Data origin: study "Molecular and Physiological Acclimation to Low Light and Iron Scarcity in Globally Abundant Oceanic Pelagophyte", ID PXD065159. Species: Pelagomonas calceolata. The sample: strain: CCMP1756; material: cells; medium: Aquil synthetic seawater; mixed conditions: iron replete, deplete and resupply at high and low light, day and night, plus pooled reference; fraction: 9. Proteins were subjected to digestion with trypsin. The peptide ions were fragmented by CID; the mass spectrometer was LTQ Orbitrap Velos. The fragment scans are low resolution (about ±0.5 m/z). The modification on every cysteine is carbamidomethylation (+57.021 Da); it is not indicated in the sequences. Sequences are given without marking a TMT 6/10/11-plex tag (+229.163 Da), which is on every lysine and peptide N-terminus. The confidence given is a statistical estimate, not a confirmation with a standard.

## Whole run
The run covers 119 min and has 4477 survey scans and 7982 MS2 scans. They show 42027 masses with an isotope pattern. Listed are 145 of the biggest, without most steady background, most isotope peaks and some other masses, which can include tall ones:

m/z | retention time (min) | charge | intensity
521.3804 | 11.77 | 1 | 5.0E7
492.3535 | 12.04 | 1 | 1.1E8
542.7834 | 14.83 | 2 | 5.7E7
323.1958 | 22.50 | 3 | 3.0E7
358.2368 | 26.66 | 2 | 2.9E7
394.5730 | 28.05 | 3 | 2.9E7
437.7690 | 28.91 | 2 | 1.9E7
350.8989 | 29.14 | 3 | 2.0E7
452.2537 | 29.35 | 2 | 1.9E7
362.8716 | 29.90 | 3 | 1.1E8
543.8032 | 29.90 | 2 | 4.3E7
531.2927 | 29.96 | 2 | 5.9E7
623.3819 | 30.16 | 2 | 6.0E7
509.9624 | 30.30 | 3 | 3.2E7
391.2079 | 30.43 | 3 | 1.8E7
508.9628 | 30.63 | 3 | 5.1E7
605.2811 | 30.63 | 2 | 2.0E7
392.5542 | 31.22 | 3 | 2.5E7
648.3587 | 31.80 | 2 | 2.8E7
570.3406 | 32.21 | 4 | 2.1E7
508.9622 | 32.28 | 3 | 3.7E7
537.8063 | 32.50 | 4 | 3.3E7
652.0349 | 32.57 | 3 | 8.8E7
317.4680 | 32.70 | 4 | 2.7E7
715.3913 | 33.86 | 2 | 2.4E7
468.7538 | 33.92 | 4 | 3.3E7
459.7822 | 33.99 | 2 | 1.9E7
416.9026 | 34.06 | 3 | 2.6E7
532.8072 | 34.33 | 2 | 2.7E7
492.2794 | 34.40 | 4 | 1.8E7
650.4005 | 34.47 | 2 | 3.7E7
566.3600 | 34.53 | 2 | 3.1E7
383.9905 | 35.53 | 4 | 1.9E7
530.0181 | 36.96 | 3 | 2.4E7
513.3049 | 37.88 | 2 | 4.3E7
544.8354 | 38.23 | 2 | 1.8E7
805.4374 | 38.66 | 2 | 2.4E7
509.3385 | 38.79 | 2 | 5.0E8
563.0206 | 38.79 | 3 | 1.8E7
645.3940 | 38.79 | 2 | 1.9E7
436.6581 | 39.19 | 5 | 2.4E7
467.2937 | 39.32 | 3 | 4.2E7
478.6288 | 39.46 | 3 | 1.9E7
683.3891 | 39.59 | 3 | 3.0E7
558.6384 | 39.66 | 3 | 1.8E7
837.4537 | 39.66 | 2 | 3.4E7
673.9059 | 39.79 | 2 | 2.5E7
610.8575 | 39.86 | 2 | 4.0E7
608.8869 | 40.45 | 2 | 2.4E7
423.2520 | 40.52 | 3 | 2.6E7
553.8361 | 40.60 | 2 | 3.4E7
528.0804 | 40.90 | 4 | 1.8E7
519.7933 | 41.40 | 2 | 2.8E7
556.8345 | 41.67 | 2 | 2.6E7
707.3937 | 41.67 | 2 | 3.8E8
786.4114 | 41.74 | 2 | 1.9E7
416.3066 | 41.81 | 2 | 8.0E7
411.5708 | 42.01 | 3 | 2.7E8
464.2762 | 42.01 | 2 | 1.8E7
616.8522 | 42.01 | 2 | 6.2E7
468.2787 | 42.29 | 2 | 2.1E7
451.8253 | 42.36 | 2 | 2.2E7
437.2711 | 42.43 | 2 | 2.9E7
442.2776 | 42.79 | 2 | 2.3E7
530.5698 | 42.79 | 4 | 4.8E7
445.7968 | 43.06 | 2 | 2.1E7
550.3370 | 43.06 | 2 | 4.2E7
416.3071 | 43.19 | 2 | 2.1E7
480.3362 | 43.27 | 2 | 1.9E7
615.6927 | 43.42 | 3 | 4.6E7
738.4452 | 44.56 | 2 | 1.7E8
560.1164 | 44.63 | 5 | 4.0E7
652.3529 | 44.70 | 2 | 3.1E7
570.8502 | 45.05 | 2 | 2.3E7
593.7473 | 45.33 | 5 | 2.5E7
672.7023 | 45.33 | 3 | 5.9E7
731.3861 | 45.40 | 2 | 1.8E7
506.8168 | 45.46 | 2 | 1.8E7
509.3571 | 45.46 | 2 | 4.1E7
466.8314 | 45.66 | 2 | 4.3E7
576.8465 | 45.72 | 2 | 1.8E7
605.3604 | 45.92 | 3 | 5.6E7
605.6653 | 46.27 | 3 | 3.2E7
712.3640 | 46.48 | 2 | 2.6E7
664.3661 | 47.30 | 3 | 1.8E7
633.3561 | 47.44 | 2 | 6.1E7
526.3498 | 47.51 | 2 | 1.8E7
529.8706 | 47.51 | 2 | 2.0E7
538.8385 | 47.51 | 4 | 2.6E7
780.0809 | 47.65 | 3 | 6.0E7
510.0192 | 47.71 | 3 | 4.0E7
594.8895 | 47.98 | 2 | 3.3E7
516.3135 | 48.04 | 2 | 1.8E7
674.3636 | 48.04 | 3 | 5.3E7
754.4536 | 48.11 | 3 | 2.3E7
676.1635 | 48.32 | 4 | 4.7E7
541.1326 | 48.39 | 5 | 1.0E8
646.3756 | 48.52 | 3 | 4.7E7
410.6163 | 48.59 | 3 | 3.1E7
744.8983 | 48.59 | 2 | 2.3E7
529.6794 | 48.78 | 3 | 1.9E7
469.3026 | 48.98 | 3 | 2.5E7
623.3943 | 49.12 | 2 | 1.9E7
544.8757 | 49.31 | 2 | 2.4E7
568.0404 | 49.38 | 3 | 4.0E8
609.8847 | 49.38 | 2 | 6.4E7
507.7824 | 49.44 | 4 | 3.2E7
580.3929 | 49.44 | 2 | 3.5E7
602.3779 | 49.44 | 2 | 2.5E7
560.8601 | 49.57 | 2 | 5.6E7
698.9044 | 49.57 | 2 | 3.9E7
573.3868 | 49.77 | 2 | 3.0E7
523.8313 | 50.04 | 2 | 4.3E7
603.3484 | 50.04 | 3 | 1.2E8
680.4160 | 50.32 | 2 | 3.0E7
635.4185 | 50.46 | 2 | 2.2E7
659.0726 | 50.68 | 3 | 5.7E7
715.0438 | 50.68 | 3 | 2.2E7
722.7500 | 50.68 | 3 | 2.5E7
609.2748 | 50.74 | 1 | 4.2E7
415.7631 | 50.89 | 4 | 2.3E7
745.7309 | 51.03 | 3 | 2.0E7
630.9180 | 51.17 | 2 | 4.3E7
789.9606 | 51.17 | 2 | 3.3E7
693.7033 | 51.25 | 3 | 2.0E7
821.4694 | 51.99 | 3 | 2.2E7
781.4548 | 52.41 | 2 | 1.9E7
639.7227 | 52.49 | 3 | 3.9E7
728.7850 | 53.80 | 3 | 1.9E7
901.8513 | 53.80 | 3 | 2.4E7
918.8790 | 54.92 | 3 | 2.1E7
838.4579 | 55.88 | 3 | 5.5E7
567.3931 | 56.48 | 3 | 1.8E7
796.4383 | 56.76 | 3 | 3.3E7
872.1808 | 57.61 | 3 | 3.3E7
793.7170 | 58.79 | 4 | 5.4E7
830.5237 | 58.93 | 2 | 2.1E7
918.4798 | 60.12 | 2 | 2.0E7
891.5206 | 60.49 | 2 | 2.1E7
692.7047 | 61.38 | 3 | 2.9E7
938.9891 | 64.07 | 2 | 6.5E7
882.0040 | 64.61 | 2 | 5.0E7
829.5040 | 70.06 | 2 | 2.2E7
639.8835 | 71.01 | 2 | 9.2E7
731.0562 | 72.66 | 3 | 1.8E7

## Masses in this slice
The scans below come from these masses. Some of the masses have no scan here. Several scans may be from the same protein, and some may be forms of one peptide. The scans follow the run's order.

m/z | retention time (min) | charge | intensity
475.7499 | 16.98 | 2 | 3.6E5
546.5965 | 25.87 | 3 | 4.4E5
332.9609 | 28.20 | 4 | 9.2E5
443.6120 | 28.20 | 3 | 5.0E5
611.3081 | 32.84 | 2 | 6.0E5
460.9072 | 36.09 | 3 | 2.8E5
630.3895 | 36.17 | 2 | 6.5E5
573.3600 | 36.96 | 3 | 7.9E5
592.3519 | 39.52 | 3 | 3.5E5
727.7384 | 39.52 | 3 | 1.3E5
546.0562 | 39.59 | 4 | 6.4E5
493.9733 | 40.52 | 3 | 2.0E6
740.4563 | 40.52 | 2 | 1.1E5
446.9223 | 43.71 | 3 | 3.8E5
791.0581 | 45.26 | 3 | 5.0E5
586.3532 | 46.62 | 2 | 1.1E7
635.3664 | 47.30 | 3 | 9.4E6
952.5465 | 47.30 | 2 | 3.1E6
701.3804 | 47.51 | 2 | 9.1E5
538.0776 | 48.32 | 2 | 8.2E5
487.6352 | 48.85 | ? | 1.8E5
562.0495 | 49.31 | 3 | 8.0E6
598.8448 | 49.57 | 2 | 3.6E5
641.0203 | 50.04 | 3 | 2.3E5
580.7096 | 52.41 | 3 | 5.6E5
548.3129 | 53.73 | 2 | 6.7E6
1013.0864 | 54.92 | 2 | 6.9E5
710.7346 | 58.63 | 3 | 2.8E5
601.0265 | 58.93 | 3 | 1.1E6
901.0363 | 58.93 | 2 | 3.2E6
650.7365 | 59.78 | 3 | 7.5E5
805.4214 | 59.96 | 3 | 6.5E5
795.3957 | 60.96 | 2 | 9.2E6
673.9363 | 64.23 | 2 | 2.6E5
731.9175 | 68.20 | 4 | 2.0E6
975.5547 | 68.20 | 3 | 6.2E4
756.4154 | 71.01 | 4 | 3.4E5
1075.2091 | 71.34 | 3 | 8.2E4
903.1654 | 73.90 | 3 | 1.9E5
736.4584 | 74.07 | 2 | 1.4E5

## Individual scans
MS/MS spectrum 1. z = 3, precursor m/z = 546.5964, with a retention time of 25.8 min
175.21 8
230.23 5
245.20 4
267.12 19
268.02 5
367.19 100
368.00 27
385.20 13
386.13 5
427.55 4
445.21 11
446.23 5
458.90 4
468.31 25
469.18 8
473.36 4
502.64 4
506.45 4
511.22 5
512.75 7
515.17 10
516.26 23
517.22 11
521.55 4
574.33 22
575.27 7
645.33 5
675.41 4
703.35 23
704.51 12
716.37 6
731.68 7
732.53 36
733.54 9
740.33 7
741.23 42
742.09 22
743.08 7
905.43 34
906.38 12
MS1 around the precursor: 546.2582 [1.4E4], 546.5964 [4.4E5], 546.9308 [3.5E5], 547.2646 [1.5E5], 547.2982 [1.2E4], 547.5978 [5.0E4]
Interpreted peaks:
367.19,y6^2
732.53,b11^2
905.43,b6
468.31,y8^2
703.35,b4
516.26,y4-NH3
574.33,b3
267.12,y4^2
385.20,y3-NH3
906.38,b6 13C
704.51,b4 13C
445.21,b2
175.21,y1
575.27,b3 13C
716.37,y6-NH3
386.13,y3-NH3 13C
675.41,a4
Hits:
1) SQEESDAEMARR, almost certain

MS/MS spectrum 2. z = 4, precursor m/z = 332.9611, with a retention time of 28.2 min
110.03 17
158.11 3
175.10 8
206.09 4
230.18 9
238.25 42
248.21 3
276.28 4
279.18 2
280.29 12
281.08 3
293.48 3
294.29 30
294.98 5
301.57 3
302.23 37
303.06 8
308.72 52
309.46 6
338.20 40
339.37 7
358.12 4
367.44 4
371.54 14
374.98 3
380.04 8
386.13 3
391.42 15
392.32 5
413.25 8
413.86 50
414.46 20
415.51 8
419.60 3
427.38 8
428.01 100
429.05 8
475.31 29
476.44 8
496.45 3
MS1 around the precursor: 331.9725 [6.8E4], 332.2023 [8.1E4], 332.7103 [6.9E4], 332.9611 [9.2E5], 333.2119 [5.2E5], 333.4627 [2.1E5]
Interpreted peaks:
428.01,b4^2
238.25,y3^2
338.20,y2
294.29,b1^2
475.31,y3
110.03,immonium H
371.54,b3^2 or y6^2
175.10,y1
476.44,y3 13C
496.45,b5^2
158.11,y1-NH3
Hits:
1) KGPIHYR, almost certain

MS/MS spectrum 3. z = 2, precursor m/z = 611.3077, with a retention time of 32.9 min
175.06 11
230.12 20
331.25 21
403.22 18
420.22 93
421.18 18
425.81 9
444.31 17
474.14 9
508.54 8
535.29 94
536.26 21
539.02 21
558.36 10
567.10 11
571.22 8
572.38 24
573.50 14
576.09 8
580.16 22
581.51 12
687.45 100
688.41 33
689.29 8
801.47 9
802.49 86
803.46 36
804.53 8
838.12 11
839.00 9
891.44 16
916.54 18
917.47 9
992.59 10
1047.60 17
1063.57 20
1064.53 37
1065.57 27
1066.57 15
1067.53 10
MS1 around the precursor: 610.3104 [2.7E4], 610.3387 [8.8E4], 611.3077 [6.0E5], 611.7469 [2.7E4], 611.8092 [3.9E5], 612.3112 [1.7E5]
Interpreted peaks:
687.45,b4
535.29,y4
420.22,y3
802.49,b5
803.46,b5 13C
688.41,b4 13C
572.38,b3
536.26,y4 13C
331.25,b1
916.54,b6
421.18,y3 13C
403.22,y3-NH3
1047.60,b7
444.31,b2
891.44,y7
175.06,y1
917.47,b6 13C
Hits:
1) TLQDDNMR, almost certain

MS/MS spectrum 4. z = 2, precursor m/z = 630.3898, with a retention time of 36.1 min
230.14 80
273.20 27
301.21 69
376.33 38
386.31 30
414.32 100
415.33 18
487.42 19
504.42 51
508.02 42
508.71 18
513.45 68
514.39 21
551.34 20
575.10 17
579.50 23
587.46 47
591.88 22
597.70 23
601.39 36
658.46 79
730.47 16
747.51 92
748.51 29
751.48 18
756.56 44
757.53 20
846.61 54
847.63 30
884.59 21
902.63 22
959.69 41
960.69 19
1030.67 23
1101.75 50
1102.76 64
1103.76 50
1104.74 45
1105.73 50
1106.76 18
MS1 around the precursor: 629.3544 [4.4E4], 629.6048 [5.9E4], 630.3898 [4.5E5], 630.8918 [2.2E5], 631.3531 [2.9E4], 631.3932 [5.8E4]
Interpreted peaks:
414.32,b2
747.51,y4
301.21,b1
513.45,b3
846.61,y5
504.42,y2
756.56,b5
959.69,y6
376.33,y1
386.31,a2
847.63,y5 13C
748.51,y4 13C
273.20,a1
514.39,b3 13C
884.59,b6
757.53,b5 13C
487.42,y2-NH3
960.69,y6 13C
415.33,b2 13C
730.47,y4-NH3
Hits:
1) ALVNEQK, more likely than not

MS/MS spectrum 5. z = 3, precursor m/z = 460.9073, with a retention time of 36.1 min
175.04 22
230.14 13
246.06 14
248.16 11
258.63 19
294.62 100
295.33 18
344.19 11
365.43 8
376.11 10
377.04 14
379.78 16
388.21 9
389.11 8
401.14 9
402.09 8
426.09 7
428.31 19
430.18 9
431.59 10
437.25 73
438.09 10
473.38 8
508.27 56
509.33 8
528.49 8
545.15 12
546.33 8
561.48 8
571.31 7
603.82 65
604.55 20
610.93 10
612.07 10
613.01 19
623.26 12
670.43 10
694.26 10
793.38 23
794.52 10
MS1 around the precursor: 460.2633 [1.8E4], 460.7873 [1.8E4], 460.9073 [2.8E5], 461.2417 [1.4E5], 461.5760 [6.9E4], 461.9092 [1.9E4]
Interpreted peaks:
294.62,b3^2
437.25,y3
603.82,b9^2
508.27,y4
793.38,y7
175.04,y1
428.31,b6-H2O^2
379.78,b5^2
623.26,y5
344.19,b4^2
438.09,y3 13C
694.26,y6
794.52,y7 13C
509.33,y4 13C
473.38,b2
571.31,b3-NH3
Hits:
1) RSDVADAFDR, almost certain

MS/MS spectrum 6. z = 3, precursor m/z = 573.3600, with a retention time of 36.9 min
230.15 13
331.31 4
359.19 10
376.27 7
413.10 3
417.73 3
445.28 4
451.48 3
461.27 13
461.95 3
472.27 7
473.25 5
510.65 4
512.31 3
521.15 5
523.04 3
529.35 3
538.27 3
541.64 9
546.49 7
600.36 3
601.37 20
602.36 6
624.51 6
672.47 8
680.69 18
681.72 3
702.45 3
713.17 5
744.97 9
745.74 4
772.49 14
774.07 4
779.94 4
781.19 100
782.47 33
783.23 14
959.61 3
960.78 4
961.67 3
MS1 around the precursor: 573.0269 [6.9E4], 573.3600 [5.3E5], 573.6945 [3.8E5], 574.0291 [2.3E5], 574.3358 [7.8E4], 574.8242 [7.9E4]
Interpreted peaks:
601.37,b3
680.69,y8^2
461.27,y4^2
359.19,b1
376.27,y1
472.27,b2
602.36,b3 13C
331.31,a1
Hits:
1) EIEPVSTKK, highly likely

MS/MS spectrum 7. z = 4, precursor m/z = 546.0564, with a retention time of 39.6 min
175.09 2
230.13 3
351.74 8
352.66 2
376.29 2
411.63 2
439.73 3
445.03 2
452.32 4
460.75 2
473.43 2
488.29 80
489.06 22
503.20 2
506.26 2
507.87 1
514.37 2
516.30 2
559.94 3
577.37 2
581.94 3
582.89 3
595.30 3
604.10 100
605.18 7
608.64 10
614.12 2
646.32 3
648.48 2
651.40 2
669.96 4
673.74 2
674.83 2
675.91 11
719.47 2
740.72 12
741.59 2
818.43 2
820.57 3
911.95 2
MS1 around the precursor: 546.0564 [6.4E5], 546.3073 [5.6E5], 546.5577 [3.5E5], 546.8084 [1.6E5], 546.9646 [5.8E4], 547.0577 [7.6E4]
Interpreted peaks:
604.10,y11^2
740.72,y14^2
608.64,b13^3
820.57,y8
506.26,y4
648.48,y6
577.37,y5
Hits:
1) KDTGDTRETAAAFIAR, almost certain

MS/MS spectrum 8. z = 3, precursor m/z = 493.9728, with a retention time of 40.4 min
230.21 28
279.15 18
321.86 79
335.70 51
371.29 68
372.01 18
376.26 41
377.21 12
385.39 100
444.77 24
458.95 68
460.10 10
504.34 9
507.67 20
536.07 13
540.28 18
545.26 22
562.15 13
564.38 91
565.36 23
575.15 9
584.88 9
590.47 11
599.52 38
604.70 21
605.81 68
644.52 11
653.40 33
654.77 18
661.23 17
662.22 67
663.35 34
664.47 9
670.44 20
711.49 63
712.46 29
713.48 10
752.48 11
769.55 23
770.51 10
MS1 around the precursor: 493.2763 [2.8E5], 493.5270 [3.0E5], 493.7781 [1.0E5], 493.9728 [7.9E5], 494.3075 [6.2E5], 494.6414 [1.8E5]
Interpreted peaks:
385.39,b5^2
564.38,y3
458.95,b6^2
711.49,y4
335.70,b4^2
376.26,y1
712.46,y4 13C
565.36,y3 13C
769.55,b5
670.44,b4
279.15,b3^2
377.21,y1 13C
770.51,b5 13C
Hits:
1) RGNLVFSTK, almost certain

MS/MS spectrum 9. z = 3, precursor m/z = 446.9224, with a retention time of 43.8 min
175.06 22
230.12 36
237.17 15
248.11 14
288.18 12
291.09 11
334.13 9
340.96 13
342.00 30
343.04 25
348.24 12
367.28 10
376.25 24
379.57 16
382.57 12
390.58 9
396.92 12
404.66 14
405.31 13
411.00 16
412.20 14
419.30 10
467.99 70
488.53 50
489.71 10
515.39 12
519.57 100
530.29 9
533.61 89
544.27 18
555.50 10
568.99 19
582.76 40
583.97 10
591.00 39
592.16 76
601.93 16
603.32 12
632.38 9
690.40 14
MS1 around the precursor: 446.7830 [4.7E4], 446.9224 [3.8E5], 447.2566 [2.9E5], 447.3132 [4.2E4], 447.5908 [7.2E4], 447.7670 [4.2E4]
Interpreted peaks:
519.57,y4
533.61,b7^2
467.99,b6^2
582.76,b8^2
175.06,y1
411.00,b5^2
405.31,y3
632.38,y5
Hits:
1) SRFSLNMVR, highly likely

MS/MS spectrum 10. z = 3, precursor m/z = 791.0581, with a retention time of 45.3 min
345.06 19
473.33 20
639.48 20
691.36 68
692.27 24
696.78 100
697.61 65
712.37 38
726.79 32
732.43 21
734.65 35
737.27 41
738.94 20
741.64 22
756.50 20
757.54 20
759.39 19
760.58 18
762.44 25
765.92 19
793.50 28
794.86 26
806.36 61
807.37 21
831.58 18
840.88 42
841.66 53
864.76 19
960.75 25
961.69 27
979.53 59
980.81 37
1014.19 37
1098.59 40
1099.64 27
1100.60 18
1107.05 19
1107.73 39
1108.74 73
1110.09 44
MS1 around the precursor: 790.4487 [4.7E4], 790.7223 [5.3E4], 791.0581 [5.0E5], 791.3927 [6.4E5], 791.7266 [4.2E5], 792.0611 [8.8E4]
Interpreted peaks:
696.78,b8^2
691.36,b4
806.36,b5
979.53,y8
840.88,b11^2 or y12^2
1014.19,y15^2
726.79,y10^2
793.50,y6
692.27,b4 13C
807.37,b5 13C
732.43,b9^2
639.48,b7^2
831.58,b11-H2O^2
Hits:
1) DACDDNKDADTLQLYR, almost certain

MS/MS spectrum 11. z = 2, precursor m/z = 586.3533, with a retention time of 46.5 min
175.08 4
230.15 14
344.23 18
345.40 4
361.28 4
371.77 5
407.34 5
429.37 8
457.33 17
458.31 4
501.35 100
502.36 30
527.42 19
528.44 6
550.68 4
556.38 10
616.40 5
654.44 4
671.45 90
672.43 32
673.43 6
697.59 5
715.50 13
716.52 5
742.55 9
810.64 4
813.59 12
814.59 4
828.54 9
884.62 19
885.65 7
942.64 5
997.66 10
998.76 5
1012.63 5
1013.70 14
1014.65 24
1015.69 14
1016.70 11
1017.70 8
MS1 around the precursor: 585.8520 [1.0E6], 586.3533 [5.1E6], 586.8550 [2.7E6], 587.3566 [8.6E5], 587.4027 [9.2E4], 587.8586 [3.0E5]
Interpreted peaks:
501.35,y5
671.45,b4
672.43,b4 13C
502.36,y5 13C
884.62,b7
344.23,b1
457.33,b2
715.50,y7
813.59,b6
556.38,b3
997.66,b8
828.54,y8
742.55,b5
429.37,a2
885.65,b7 13C
998.76,b8 13C
697.59,y7-H2O
616.40,y6
716.52,y7 13C
654.44,b4-NH3
175.08,y1
810.64,y8-H2O
814.59,b6 13C
458.31,b2 13C
Hits:
1) NIVDAAALR, almost certain

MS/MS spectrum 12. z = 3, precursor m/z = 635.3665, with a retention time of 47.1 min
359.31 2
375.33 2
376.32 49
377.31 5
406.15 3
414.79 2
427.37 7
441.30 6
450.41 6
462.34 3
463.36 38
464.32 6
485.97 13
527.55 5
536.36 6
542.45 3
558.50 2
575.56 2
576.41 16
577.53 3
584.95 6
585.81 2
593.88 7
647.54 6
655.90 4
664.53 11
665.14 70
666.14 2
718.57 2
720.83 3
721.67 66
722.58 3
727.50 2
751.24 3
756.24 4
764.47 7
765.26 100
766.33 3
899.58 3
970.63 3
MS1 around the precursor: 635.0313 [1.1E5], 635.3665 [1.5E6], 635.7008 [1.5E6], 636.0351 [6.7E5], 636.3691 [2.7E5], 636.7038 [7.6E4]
Interpreted peaks:
765.26,b15^2
665.14,b13^2
721.67,b14^2
376.32,y1
463.36,y2
576.41,y3
485.97,b9^2
593.88,b11^2
450.41,b8^2
536.36,b10^2
464.32,y2 13C
647.54,y4
377.31,y1 13C
542.45,b4
970.63,b9
577.53,y3 13C
899.58,b8
718.57,y5
558.50,y3-H2O
359.31,y1-NH3
727.50,b6
Hits:
1) AAAVANTAATDAALSK, almost certain

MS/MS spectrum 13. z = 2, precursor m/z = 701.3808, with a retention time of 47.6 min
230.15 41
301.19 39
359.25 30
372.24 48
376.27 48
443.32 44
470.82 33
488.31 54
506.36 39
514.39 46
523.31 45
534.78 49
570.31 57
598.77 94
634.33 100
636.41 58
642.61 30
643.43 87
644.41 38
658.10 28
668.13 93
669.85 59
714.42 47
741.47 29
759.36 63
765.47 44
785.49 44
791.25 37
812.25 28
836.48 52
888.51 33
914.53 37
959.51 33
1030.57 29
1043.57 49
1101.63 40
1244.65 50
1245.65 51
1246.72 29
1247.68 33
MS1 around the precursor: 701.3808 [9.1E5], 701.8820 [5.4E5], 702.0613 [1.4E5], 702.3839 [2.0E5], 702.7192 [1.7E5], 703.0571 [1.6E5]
Interpreted peaks:
643.43,b5
759.36,y7
488.31,y4
1043.57,b9
372.24,b2
714.42,b6
514.39,b4
785.49,b7
443.32,b3
1101.63,y11
301.19,b1
644.41,b5 13C
914.53,b8
959.51,y9
888.51,y8
359.25,y3
741.47,y7-H2O
1030.57,y10
Hits:
1) AAAAEAAEELAR, almost certain

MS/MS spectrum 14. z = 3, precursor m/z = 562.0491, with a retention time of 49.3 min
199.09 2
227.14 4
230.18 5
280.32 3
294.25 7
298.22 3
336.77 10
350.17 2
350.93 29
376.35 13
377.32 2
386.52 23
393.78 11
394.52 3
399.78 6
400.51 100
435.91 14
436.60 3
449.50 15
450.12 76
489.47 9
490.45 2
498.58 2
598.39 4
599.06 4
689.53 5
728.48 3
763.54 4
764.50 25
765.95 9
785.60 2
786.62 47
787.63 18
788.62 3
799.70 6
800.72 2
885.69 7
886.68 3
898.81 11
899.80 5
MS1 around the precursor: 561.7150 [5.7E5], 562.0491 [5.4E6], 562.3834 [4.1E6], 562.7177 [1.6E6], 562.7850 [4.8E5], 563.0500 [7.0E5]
Interpreted peaks:
400.51,b3^2
450.12,b4^2
786.62,y5
350.93,b2^2
787.63,y5 13C
376.35,y1
898.81,b4
393.78,y5^2
489.47,y2
885.69,y6
799.70,b3
689.53,y4
899.80,b4 13C
886.68,y6 13C
377.32,y1 13C
490.45,y2 13C
498.58,b5^2
800.72,b3 13C
Hits:
1) KLVVPEALK, almost certain

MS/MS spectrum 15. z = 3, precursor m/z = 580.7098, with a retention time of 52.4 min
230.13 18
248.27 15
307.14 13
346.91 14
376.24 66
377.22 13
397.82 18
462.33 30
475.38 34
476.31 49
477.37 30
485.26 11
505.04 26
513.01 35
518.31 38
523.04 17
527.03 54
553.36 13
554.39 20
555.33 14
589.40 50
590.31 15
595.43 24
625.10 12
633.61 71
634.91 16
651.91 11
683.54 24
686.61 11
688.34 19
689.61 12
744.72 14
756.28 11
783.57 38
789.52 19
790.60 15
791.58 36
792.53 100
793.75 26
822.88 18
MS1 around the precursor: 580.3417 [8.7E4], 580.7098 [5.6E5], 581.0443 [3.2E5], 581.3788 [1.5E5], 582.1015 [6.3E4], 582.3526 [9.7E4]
Interpreted peaks:
633.61,b9^2
376.24,y1
527.03,b7^2
589.40,y3
476.31,b6^2
475.38,y2
595.43,b3-NH3
789.52,y5
688.34,y4
590.31,y3 13C
377.22,y1 13C
Hits:
1) LRIPIETVNVK, almost certain

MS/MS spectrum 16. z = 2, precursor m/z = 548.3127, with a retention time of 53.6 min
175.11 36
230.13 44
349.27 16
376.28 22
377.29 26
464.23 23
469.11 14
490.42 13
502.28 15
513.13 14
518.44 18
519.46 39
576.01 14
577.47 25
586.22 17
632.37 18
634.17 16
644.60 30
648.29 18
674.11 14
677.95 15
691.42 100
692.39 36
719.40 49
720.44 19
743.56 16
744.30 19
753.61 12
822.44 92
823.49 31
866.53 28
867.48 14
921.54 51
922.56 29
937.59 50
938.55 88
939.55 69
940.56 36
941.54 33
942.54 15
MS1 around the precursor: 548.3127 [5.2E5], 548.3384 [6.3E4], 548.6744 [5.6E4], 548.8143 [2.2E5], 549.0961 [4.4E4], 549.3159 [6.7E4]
Relative to scan 9, this peptide measures about 243.13 Da lighter. Recurring here: scan 9's y1, y4 and y5.
Interpreted peaks:
691.42,b4
822.44,b5
921.54,b6
719.40,y6
519.46,y4
692.39,b4 13C
175.11,y1
823.49,b5 13C
922.56,b6 13C
377.29,b1
577.47,b3
464.23,b2
720.44,y6 13C
632.37,y5
349.27,a1
502.28,y4-NH3
Hits:
1) FSLNMVR, almost certain

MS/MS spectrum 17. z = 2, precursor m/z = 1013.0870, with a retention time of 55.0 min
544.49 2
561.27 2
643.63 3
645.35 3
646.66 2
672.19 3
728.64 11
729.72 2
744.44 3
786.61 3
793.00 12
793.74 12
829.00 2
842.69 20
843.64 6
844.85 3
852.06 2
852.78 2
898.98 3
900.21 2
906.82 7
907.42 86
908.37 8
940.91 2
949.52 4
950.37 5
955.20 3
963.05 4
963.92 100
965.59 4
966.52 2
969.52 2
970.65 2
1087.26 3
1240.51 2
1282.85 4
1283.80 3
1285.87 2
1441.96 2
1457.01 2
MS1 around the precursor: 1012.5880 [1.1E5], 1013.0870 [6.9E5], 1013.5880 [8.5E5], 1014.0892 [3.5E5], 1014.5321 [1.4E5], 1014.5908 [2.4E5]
Interpreted peaks:
842.69,a6
645.35,y5
744.44,y6
Hits:
1) ELEAVVGRVVVFEPPR, more likely than not

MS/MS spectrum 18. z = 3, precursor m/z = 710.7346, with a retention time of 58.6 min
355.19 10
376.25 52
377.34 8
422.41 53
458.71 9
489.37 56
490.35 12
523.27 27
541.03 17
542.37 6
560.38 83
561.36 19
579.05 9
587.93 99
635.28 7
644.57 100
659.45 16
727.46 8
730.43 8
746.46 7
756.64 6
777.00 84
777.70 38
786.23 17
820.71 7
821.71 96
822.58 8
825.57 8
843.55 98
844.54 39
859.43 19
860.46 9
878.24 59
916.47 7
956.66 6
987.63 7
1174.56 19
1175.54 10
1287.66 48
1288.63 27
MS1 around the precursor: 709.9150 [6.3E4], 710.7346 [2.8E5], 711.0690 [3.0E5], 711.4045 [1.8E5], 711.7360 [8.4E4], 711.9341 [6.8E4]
Interpreted peaks:
644.57,b10^2
587.93,b9^2
843.55,y6
821.71,b14^2
777.00,b13-H2O^2
560.38,y3
878.24,b15^2
489.37,y2
422.41,y6^2
376.25,y1
1287.66,b10
844.54,y6 13C
523.27,b8^2
1288.63,b10 13C
1174.56,b9
859.43,b6
561.36,y3 13C
786.23,b13^2
659.45,y4
490.35,y2 13C
1175.54,b9 13C
579.05,b9-H2O^2
860.46,b6 13C
458.71,b7^2
727.46,b12-H2O^2 or y12-H2O^2
825.57,y6-H2O
377.34,y1 13C
730.43,b5
635.28,b10-H2O^2
916.47,b7
746.46,y5
542.37,y3-H2O
956.66,y7
Hits:
1) IAMNAEGEELPSVALK, almost certain

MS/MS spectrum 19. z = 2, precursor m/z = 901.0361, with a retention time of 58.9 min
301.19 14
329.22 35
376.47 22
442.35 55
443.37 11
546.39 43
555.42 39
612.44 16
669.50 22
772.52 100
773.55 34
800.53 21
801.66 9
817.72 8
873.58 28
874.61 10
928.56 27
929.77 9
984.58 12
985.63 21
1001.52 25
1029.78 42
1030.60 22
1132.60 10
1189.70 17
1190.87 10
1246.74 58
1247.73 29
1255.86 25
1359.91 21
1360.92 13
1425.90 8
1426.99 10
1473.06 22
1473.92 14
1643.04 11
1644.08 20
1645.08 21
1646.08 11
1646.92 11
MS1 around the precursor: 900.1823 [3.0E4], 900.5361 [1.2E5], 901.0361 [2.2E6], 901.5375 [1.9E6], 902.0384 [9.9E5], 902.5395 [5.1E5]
Interpreted peaks:
772.52,y5
1246.74,y10
442.35,b2
546.39,y3
1029.78,b8
555.42,b3
329.22,b1
773.55,y5 13C
1247.73,y10 13C
873.58,y6
928.56,b7
1001.52,y7
1255.86,b10
376.47,y1
1473.06,y12
1030.60,b8 13C
669.50,b5
1359.91,y11
800.53,b6
1189.70,y9
612.44,b4
1473.92,y12 13C
301.19,a1
1360.92,y11 13C
984.58,y7-NH3
443.37,b2 13C
1132.60,y8
1190.87,y9 13C
874.61,y6 13C
801.66,b6 13C
1425.90,b12
Hits:
1) VLLGGMQTPEGLK, almost certain

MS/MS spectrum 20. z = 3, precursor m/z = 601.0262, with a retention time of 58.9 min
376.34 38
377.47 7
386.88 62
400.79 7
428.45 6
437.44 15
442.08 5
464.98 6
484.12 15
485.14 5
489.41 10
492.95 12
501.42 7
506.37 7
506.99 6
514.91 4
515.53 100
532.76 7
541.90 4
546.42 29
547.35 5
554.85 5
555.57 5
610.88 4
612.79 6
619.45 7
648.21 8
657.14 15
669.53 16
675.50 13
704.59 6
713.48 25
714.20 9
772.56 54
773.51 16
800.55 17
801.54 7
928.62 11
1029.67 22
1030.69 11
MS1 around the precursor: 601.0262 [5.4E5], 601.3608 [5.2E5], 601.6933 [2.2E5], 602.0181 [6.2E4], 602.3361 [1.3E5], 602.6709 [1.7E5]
Same neutral mass as scan 19, in a different charge state and at about the same time. Shared peaks include that scan's b3, b5, b6, b7, b8, y1, y3 and y5.
Interpreted peaks:
515.53,b8^2
386.88,y5^2
772.56,y5
376.34,y1
546.42,y3
713.48,b12^2
1029.67,b8
800.55,b6
773.51,y5 13C
669.53,b5
437.44,y6^2
657.14,b11^2
675.50,y4
1030.69,b8 13C
928.62,b7
489.41,y2
377.47,y1 13C
506.37,b8-H2O^2
801.54,b6 13C
619.45,b10-H2O^2
400.79,b6^2
501.42,y7^2
704.59,b12-H2O^2
428.45,y6-H2O^2
464.98,b7^2
554.85,b9-H2O^2
547.35,y3 13C
555.57,b3
Hits:
1) VLLGGMQTPEGLK, almost certain

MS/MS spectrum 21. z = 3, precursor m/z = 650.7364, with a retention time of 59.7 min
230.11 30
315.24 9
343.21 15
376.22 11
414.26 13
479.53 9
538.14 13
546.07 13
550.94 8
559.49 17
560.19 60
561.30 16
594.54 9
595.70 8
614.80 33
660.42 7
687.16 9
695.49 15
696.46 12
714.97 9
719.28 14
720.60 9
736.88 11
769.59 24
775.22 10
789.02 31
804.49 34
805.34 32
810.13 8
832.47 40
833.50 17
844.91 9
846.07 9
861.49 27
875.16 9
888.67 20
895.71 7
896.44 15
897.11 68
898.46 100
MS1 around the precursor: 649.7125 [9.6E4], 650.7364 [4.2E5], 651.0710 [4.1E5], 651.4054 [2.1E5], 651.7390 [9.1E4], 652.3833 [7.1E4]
Interpreted peaks:
560.19,b6^2
832.47,y8
804.49,y13^2
888.67,b13^2
833.50,y8 13C
343.21,b1
695.49,y11^2
414.26,b2
844.91,b12^2
315.24,a1
714.97,b10^2
550.94,b6-H2O^2
660.42,b4
Hits:
1) IAFVTKPVGGFLSR, almost certain

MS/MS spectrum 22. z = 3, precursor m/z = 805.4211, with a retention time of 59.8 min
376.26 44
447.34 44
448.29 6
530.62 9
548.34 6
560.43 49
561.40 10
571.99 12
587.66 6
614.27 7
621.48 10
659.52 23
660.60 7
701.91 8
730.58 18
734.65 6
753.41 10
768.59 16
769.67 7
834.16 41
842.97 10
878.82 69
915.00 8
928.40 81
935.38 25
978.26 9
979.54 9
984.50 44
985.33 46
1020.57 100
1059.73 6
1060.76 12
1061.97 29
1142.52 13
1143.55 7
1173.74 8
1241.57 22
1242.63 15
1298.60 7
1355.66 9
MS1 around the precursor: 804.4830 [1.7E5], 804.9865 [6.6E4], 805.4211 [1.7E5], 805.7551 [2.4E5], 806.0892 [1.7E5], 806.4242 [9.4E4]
Interpreted peaks:
928.40,b16^2
878.82,b15^2
560.43,y3
376.26,y1
984.50,b17^2
447.34,y2
834.16,b14-H2O^2
659.52,y4
1241.57,b9
730.58,y5
768.59,b13-H2O^2
1242.63,b9 13C
1142.52,b8
571.99,b8^2
561.40,y3 13C
621.48,b9^2
842.97,b14^2
1355.66,b11
530.62,y8^2
979.54,b7
1173.74,y10
1143.55,b8 13C
1298.60,b10
660.60,y4 13C
587.66,y10^2
448.29,y2 13C
1059.73,y8
Hits:
1) ICCMGAGYVGGPTMAVIAK, almost certain

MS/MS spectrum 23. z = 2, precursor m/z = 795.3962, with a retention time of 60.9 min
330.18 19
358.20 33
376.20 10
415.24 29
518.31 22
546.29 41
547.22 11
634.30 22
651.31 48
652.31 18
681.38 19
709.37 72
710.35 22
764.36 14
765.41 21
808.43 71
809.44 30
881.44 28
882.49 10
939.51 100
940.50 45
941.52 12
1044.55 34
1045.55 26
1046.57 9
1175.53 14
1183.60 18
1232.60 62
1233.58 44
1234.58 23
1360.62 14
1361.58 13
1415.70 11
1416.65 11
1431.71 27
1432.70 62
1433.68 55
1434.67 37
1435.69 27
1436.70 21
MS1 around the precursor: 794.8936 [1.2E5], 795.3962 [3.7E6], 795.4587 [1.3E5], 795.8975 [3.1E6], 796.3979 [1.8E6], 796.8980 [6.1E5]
Interpreted peaks:
939.51,b6
709.37,b4
808.43,b5
1232.60,y10
651.31,y5
940.50,b6 13C
1233.58,y10 13C
546.29,b3
1044.55,y8
358.20,b1
809.44,b5 13C
415.24,b2
881.44,y7
1045.55,y8 13C
710.35,b4 13C
518.31,a3
634.30,y5-NH3
765.41,y6-NH3
681.38,a4
330.18,a1
652.31,y5 13C
1183.60,b8
1175.53,y9
764.36,y6-H2O
1415.70,b10
547.22,b3 13C
1416.65,b10 13C
882.49,y7 13C
Hits:
1) QGMYVMPFMTR, almost certain

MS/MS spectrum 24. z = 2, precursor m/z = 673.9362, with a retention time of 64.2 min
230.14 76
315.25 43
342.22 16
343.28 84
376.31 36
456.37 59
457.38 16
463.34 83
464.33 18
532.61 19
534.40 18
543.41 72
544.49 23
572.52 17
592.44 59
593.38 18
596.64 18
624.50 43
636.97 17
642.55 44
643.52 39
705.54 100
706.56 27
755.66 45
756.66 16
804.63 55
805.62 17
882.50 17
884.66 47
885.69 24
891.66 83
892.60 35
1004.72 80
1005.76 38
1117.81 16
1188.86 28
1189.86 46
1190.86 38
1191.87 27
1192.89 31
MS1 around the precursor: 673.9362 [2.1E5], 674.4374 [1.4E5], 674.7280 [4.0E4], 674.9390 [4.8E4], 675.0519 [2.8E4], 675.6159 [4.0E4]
Interpreted peaks:
705.54,y4
343.28,b1
463.34,y2
891.66,y6
1004.72,y7
543.41,b3
456.37,b2
592.44,y3
804.63,y5
884.66,b6
755.66,b5
642.55,b4
624.50,b4-H2O
315.25,a1
1005.76,y7 13C
376.31,y1
892.60,y6 13C
706.56,y4 13C
885.69,b6 13C
544.49,b3 13C
464.33,y2 13C
593.38,y3 13C
805.62,y5 13C
756.66,b5 13C
457.38,b2 13C
Hits:
1) ILSVLESK, almost certain

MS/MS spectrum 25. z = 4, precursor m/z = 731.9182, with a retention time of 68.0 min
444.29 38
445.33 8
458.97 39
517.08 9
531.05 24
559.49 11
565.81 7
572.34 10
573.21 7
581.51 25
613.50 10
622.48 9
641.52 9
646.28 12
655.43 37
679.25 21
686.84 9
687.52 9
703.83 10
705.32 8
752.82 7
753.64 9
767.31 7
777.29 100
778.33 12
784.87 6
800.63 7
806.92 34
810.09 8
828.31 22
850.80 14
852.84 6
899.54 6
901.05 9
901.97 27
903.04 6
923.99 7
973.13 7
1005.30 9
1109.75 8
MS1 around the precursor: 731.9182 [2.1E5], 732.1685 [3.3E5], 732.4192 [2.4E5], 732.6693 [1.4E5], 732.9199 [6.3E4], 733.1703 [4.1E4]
Interpreted peaks:
777.29,y12^2
458.97,y6^2
444.29,y4
679.25,y10^2
850.80,y13^2
559.49,y5
686.84,b9^2
1005.30,b15^2
622.48,y9^2
901.05,y14^2
445.33,y4 13C
565.81,y8^2
784.87,b11^2
899.54,y6-NH3
Hits:
1) RM(ox)PAFFETFPVILVDKDGVIR, highly likely

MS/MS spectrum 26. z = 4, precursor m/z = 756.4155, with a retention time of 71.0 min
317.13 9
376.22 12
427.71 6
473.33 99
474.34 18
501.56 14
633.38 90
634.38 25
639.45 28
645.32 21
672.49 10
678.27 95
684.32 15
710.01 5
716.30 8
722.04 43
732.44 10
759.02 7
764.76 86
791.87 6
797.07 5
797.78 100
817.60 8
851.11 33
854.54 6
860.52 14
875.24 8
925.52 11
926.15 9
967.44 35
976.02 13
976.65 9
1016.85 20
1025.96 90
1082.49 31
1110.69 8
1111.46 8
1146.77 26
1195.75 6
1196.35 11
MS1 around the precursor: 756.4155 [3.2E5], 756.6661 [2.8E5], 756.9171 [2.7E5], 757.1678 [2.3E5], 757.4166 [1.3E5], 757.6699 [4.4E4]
Interpreted peaks:
473.33,y2
1025.96,b18^2
633.38,y3
1082.49,b19^2
634.38,y3 13C
474.34,y2 13C
501.56,b9^2
860.52,y6
976.02,b17^2
376.22,y1
925.52,b16^2
732.44,y4
317.13,y3^2
875.24,b15^2
1110.69,b20^2
817.60,b14^2
1195.75,b22^2
427.71,b8^2
854.54,b8
Hits:
1) LAALGGAAFFDVDRDTTVLGAVCPK, almost certain

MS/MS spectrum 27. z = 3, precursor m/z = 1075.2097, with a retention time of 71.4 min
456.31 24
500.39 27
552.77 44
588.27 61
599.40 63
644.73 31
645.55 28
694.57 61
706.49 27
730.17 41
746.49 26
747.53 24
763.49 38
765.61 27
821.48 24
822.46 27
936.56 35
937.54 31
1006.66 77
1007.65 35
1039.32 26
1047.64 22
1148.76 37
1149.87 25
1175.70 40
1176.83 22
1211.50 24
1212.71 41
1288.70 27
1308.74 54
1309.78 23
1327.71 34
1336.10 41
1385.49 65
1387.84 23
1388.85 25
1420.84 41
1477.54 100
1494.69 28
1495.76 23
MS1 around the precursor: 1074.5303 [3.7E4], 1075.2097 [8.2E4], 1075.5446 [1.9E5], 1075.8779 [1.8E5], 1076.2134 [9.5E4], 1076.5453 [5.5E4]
Interpreted peaks:
1006.66,y10
599.40,b5
694.57,b13^2
1308.74,y13
1175.70,b11
763.49,y7
1148.76,y12
1007.65,y10 13C
1494.69,y14
765.61,b15^2
1288.70,b12
500.39,b4
746.49,b6
1388.85,b13 13C
1149.87,y12 13C
456.31,y4
1211.50,y24^2
1387.84,b13
1309.78,y13 13C
1495.76,y14 13C
1176.83,b11 13C
1047.64,b9
Hits:
1) GAAAVFGEDGALVAAEAWCAAGADHAVAIPR, highly likely

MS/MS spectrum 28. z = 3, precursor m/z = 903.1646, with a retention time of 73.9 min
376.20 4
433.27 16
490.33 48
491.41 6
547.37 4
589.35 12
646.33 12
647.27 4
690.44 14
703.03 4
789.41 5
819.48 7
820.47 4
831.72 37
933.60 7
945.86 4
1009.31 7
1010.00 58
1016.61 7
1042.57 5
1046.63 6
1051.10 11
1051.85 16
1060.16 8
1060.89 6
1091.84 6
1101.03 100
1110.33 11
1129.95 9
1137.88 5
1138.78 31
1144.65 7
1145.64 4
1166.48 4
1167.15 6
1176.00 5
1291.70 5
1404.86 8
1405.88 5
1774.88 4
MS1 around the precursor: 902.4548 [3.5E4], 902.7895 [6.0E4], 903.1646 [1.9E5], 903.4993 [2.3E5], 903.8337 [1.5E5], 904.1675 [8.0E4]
Interpreted peaks:
1101.03,b18-H2O^2
1010.00,b16^2
490.33,y3
831.72,b13^2
433.27,y2
690.44,y5
589.35,y4
646.33,b10^2
1051.10,b17-H2O^2
1060.16,b17^2
1404.86,b11
1016.61,b8
933.60,y7
819.48,y6
1144.65,b9
491.41,y3 13C
1046.63,y8
1405.88,b11 13C
789.41,b5
1291.70,b10
547.37,b3
1166.48,b20^2
376.20,y1
703.03,b11^2
1145.64,b9 13C
1774.88,b14
820.47,y6 13C
Hits:
1) AFVQNGGLQFLQELNETVGGK, almost certain

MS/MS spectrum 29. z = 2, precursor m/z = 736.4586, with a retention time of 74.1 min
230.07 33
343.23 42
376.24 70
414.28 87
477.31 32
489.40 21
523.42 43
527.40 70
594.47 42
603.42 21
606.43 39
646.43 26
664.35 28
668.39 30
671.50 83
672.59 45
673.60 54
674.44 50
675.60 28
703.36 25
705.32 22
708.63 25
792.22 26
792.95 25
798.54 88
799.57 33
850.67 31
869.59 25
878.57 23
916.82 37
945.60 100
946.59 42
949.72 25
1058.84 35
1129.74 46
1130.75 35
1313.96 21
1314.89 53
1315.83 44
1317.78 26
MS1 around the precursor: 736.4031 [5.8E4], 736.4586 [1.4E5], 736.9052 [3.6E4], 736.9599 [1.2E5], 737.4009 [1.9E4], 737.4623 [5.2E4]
Interpreted peaks:
945.60,y6
798.54,y5
414.28,b2
376.24,y1
527.40,b3
1129.74,y8
523.42,y2
946.59,y6 13C
343.23,b1
594.47,y3
1130.75,y8 13C
1058.84,y7
799.57,y5 13C
646.43,a4
949.72,b7
878.57,b6
Hits:
1) IAIFGFAFK, almost certain

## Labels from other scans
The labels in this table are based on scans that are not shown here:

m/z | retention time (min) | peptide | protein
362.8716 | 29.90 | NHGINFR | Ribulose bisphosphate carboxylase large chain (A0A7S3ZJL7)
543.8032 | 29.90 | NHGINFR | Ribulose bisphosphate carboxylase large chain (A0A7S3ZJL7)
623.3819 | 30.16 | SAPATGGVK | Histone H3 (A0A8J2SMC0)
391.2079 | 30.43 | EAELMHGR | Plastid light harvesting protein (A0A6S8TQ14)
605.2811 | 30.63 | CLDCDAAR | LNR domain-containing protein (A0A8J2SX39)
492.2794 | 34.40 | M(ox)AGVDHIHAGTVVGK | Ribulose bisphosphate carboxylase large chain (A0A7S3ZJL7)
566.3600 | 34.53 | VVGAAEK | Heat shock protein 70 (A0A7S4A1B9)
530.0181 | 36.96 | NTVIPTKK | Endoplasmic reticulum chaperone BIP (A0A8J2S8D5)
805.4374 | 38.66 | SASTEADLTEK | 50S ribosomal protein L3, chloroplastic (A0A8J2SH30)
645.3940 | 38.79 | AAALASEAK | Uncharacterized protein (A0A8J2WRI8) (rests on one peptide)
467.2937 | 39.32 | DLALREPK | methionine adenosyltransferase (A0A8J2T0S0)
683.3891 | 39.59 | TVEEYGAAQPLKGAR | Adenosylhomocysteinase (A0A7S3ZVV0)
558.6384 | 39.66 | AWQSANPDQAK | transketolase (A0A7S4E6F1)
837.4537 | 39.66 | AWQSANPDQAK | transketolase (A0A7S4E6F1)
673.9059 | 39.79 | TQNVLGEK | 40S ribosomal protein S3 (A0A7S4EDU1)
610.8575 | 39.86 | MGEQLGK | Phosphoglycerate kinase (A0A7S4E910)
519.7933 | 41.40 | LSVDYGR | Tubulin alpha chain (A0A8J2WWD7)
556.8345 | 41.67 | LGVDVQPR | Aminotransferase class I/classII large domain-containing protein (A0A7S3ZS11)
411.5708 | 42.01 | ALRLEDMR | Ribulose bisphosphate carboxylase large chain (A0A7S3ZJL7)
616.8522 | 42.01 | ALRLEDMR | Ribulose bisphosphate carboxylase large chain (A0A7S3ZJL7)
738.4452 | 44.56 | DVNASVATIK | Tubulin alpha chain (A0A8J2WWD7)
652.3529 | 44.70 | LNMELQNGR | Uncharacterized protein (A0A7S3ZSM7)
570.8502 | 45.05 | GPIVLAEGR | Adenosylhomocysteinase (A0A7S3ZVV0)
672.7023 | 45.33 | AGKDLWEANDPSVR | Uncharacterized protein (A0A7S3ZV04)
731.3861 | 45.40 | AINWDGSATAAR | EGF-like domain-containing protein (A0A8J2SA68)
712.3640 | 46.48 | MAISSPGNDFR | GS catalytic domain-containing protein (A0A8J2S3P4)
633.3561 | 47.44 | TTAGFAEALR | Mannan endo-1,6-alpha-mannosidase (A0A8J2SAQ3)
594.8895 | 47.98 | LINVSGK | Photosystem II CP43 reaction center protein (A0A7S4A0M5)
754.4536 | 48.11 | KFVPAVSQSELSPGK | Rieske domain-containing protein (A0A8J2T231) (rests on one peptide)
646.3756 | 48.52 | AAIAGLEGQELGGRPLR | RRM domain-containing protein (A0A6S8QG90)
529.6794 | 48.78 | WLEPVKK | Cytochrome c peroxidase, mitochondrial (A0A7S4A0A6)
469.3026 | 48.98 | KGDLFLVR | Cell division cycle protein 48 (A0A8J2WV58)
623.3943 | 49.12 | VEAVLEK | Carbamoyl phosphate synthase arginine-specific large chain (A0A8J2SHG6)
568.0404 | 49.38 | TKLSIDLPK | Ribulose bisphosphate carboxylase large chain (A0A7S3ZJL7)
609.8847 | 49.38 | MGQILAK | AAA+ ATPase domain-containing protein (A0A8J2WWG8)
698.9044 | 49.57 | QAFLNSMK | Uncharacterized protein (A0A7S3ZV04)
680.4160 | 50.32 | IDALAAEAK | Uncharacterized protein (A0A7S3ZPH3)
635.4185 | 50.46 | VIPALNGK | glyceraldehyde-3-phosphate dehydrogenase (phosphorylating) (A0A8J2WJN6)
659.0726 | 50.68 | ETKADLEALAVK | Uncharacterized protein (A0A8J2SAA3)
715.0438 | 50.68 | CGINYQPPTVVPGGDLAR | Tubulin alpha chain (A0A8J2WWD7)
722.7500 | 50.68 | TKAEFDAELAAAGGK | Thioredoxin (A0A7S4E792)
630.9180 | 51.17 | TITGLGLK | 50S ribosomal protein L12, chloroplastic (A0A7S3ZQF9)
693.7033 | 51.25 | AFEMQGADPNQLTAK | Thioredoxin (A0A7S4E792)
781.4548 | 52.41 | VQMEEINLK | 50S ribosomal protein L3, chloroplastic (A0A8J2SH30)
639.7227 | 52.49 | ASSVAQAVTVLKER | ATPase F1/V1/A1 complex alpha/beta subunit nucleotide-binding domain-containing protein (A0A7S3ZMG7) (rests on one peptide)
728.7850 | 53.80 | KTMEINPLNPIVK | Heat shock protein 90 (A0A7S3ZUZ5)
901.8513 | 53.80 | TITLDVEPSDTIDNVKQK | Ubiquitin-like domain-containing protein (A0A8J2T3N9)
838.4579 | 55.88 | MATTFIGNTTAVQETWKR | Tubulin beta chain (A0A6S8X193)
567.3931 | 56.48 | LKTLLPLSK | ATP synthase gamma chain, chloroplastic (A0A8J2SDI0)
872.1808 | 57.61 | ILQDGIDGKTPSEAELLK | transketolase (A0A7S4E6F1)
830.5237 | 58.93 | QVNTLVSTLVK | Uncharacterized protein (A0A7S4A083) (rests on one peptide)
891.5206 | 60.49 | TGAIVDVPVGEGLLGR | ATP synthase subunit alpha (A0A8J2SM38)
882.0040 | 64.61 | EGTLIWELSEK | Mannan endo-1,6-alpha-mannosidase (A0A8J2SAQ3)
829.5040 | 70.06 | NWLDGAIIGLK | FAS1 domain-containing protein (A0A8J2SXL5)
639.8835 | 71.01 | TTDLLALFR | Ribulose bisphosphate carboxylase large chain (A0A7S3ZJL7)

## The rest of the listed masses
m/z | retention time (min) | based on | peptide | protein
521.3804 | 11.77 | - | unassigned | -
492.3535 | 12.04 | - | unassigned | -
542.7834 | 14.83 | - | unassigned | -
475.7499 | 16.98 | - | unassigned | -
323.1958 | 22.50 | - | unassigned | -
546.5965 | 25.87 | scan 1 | SQEESDAEMARR | BRO1 domain-containing protein (A0A7S4A000)
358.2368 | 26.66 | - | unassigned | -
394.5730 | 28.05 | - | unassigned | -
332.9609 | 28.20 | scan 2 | KGPIHYR | 60S ribosomal protein L13a (A0A7S4A6M8)
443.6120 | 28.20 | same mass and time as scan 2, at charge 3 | KGPIHYR | 60S ribosomal protein L13a (A0A7S4A6M8)
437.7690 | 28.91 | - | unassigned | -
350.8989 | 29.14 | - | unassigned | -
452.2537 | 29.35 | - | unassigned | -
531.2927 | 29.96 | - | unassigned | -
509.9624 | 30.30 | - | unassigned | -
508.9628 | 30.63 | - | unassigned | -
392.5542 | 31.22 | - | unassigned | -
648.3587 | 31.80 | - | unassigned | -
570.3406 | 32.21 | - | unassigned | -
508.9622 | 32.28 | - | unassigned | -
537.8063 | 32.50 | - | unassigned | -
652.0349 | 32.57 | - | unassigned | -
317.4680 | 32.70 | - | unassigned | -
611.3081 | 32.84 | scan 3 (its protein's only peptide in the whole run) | TLQDDNMR | WHIM1 domain-containing protein (A0A8J2T3G7) (rests on one peptide)
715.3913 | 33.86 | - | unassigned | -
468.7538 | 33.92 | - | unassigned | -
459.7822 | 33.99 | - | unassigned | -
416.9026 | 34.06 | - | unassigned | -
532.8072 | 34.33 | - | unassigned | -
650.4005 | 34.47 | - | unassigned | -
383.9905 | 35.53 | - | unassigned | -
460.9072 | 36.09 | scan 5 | RSDVADAFDR | Uncharacterized protein (A0A8J2SYJ8)
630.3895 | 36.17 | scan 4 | ALVNEQK (uncertain) | Letm1 RBD domain-containing protein (A0A8J2SWY2), if the peptide is right
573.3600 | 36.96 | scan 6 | EIEPVSTKK | Uncharacterized protein (A0A8J2SYJ8)
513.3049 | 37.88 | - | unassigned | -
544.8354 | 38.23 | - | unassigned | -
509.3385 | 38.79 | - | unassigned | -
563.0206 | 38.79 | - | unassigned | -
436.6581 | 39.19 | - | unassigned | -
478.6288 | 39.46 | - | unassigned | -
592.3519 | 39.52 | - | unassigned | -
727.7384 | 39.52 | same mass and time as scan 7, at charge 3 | KDTGDTRETAAAFIAR | UDP-glucose 6-dehydrogenase (A0A7S3ZM88)
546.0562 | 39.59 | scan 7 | KDTGDTRETAAAFIAR | UDP-glucose 6-dehydrogenase (A0A7S3ZM88)
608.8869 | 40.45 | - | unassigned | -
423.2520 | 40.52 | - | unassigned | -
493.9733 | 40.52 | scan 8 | RGNLVFSTK | UDP-glucose 6-dehydrogenase (A0A7S3ZM88)
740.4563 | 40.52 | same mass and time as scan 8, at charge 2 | RGNLVFSTK | UDP-glucose 6-dehydrogenase (A0A7S3ZM88)
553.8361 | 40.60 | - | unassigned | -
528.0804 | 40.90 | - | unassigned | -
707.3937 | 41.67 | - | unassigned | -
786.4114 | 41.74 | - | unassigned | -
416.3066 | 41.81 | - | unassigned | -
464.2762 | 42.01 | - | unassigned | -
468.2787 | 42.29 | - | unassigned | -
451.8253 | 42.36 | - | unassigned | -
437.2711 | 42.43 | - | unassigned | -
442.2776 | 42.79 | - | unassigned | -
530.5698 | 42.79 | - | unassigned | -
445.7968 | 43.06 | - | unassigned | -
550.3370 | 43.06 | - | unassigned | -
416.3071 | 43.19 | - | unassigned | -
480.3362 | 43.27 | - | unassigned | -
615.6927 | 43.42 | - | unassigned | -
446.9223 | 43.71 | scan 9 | SRFSLNMVR | UDP-glucose 6-dehydrogenase (A0A7S3ZM88)
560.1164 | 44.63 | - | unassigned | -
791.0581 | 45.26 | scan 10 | DACDDNKDADTLQLYR | Peptidase S74 domain-containing protein (A0A8J2SS31)
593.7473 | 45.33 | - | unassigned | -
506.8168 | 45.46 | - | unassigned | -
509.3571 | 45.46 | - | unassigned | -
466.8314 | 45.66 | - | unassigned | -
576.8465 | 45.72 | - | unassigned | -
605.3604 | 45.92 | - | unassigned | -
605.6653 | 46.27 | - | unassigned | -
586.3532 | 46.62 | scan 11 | NIVDAAALR | UDP-glucose 6-dehydrogenase (A0A7S3ZM88)
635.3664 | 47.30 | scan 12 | AAAVANTAATDAALSK | 60S ribosomal protein L13a (A0A7S4A6M8)
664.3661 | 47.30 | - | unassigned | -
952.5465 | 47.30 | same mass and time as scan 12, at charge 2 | AAAVANTAATDAALSK | 60S ribosomal protein L13a (A0A7S4A6M8)
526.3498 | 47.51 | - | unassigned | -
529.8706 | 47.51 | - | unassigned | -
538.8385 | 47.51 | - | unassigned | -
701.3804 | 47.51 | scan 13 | AAAAEAAEELAR | BRO1 domain-containing protein (A0A7S4A000)
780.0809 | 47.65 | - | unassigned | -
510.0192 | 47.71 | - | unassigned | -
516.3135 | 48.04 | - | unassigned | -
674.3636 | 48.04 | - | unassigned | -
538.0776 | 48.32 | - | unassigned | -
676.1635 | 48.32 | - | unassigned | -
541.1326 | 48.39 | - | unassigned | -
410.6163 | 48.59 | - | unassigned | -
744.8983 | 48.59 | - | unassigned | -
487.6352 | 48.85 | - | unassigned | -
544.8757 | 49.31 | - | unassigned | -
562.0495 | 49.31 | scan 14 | KLVVPEALK | 60S ribosomal protein L13a (A0A7S4A6M8)
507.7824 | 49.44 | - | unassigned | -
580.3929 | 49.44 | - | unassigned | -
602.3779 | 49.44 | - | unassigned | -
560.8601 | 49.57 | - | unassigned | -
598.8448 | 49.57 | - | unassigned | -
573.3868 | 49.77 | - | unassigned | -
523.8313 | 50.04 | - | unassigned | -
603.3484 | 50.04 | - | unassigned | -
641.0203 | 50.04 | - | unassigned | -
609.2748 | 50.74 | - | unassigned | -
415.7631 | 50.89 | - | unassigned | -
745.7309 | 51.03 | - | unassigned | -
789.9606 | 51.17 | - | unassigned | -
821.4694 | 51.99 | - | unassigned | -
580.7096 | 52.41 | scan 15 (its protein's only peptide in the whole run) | LRIPIETVNVK | Uncharacterized protein (A0A8J2T0X9) (rests on one peptide)
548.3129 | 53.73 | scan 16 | FSLNMVR | UDP-glucose 6-dehydrogenase (A0A7S3ZM88)
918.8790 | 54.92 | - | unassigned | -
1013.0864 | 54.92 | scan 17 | ELEAVVGRVVVFEPPR (uncertain) | -
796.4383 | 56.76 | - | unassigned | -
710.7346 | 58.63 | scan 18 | IAMNAEGEELPSVALK | Letm1 RBD domain-containing protein (A0A8J2SWY2)
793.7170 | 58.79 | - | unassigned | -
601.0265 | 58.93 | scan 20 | VLLGGMQTPEGLK | UDP-glucose 6-dehydrogenase (A0A7S3ZM88)
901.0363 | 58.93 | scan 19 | VLLGGMQTPEGLK | UDP-glucose 6-dehydrogenase (A0A7S3ZM88)
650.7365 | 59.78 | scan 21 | IAFVTKPVGGFLSR | Letm1 RBD domain-containing protein (A0A8J2SWY2)
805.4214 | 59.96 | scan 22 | ICCMGAGYVGGPTMAVIAK | UDP-glucose 6-dehydrogenase (A0A7S3ZM88)
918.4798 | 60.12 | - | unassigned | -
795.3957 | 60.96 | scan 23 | QGMYVMPFMTR | Photosystem II CP47 reaction center protein (A0A7S4ECA0)
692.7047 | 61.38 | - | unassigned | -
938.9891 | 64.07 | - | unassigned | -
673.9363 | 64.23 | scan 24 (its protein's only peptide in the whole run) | ILSVLESK | Prolyl endopeptidase (A0A8J2SAB9) (rests on one peptide)
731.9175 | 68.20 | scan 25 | RM(ox)PAFFETFPVILVDKDGVIR | Photosystem II CP47 reaction center protein (A0A7S4ECA0)
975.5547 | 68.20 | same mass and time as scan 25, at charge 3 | RM(ox)PAFFETFPVILVDKDGVIR | Photosystem II CP47 reaction center protein (A0A7S4ECA0)
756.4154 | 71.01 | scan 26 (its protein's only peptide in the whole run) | LAALGGAAFFDVDRDTTVLGAVCPK | Peptidase M16 C-terminal domain-containing protein (A0A8J2WZ61) (rests on one peptide)
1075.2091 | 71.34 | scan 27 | GAAAVFGEDGALVAAEAWCAAGADHAVAIPR | Peptidase S74 domain-containing protein (A0A8J2SS31)
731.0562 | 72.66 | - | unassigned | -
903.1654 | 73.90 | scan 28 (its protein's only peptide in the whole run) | AFVQNGGLQFLQELNETVGGK | Sperm-associated antigen 6 (A0A8J2ST48) (rests on one peptide)
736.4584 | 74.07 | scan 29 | IAIFGFAFK | UDP-glucose 6-dehydrogenase (A0A7S3ZM88)

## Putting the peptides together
- Scans 1 and 13: 2 peptides of BRO1 domain-containing protein (PCAL00307_LOCUS14347, A0A7S4A000). These scans cover residues 104-115 and 965-976 of its 1349 residues.
- Scans 2, 12 and 14: 3 peptides of 60S ribosomal protein L13a (PCAL00307_LOCUS20753, A0A7S4A6M8). These scans cover residues 68-74, 117-125 and 181-196 of its 201 residues.
- Scans 5 and 6: 2 peptides of Uncharacterized protein (PECAL_4P28050, A0A8J2SYJ8). These scans cover residues 704-713 and 751-759 of its 948 residues.
- Scans 7, 8, 9, 11, 16, 19, 20, 22 and 29: 8 peptides of UDP-glucose 6-dehydrogenase (PCAL00307_LOCUS2929, A0A7S3ZM88). These scans cover residues 95-113, 156-164, 268-280, 402-410, 421-445 and 536-544 of its 560 residues.
- Scans 10 and 27: 2 peptides of Peptidase S74 domain-containing protein (PECAL_3P26060, A0A8J2SS31). These scans cover residues 215-230 and 884-914 of its 1137 residues.
- Scans 18 and 21: 2 peptides of Letm1 RBD domain-containing protein (PECAL_6P07040, A0A8J2SWY2). These scans cover residues 17-30 and 168-183 of its 308 residues. Scan 4 may belong here too.
- Scans 23 and 25: 2 peptides of Photosystem II CP47 reaction center protein (PCAL00307_LOCUS18844, A0A7S4ECA0). These scans cover residues 58-68 and 358-378 of its 510 residues.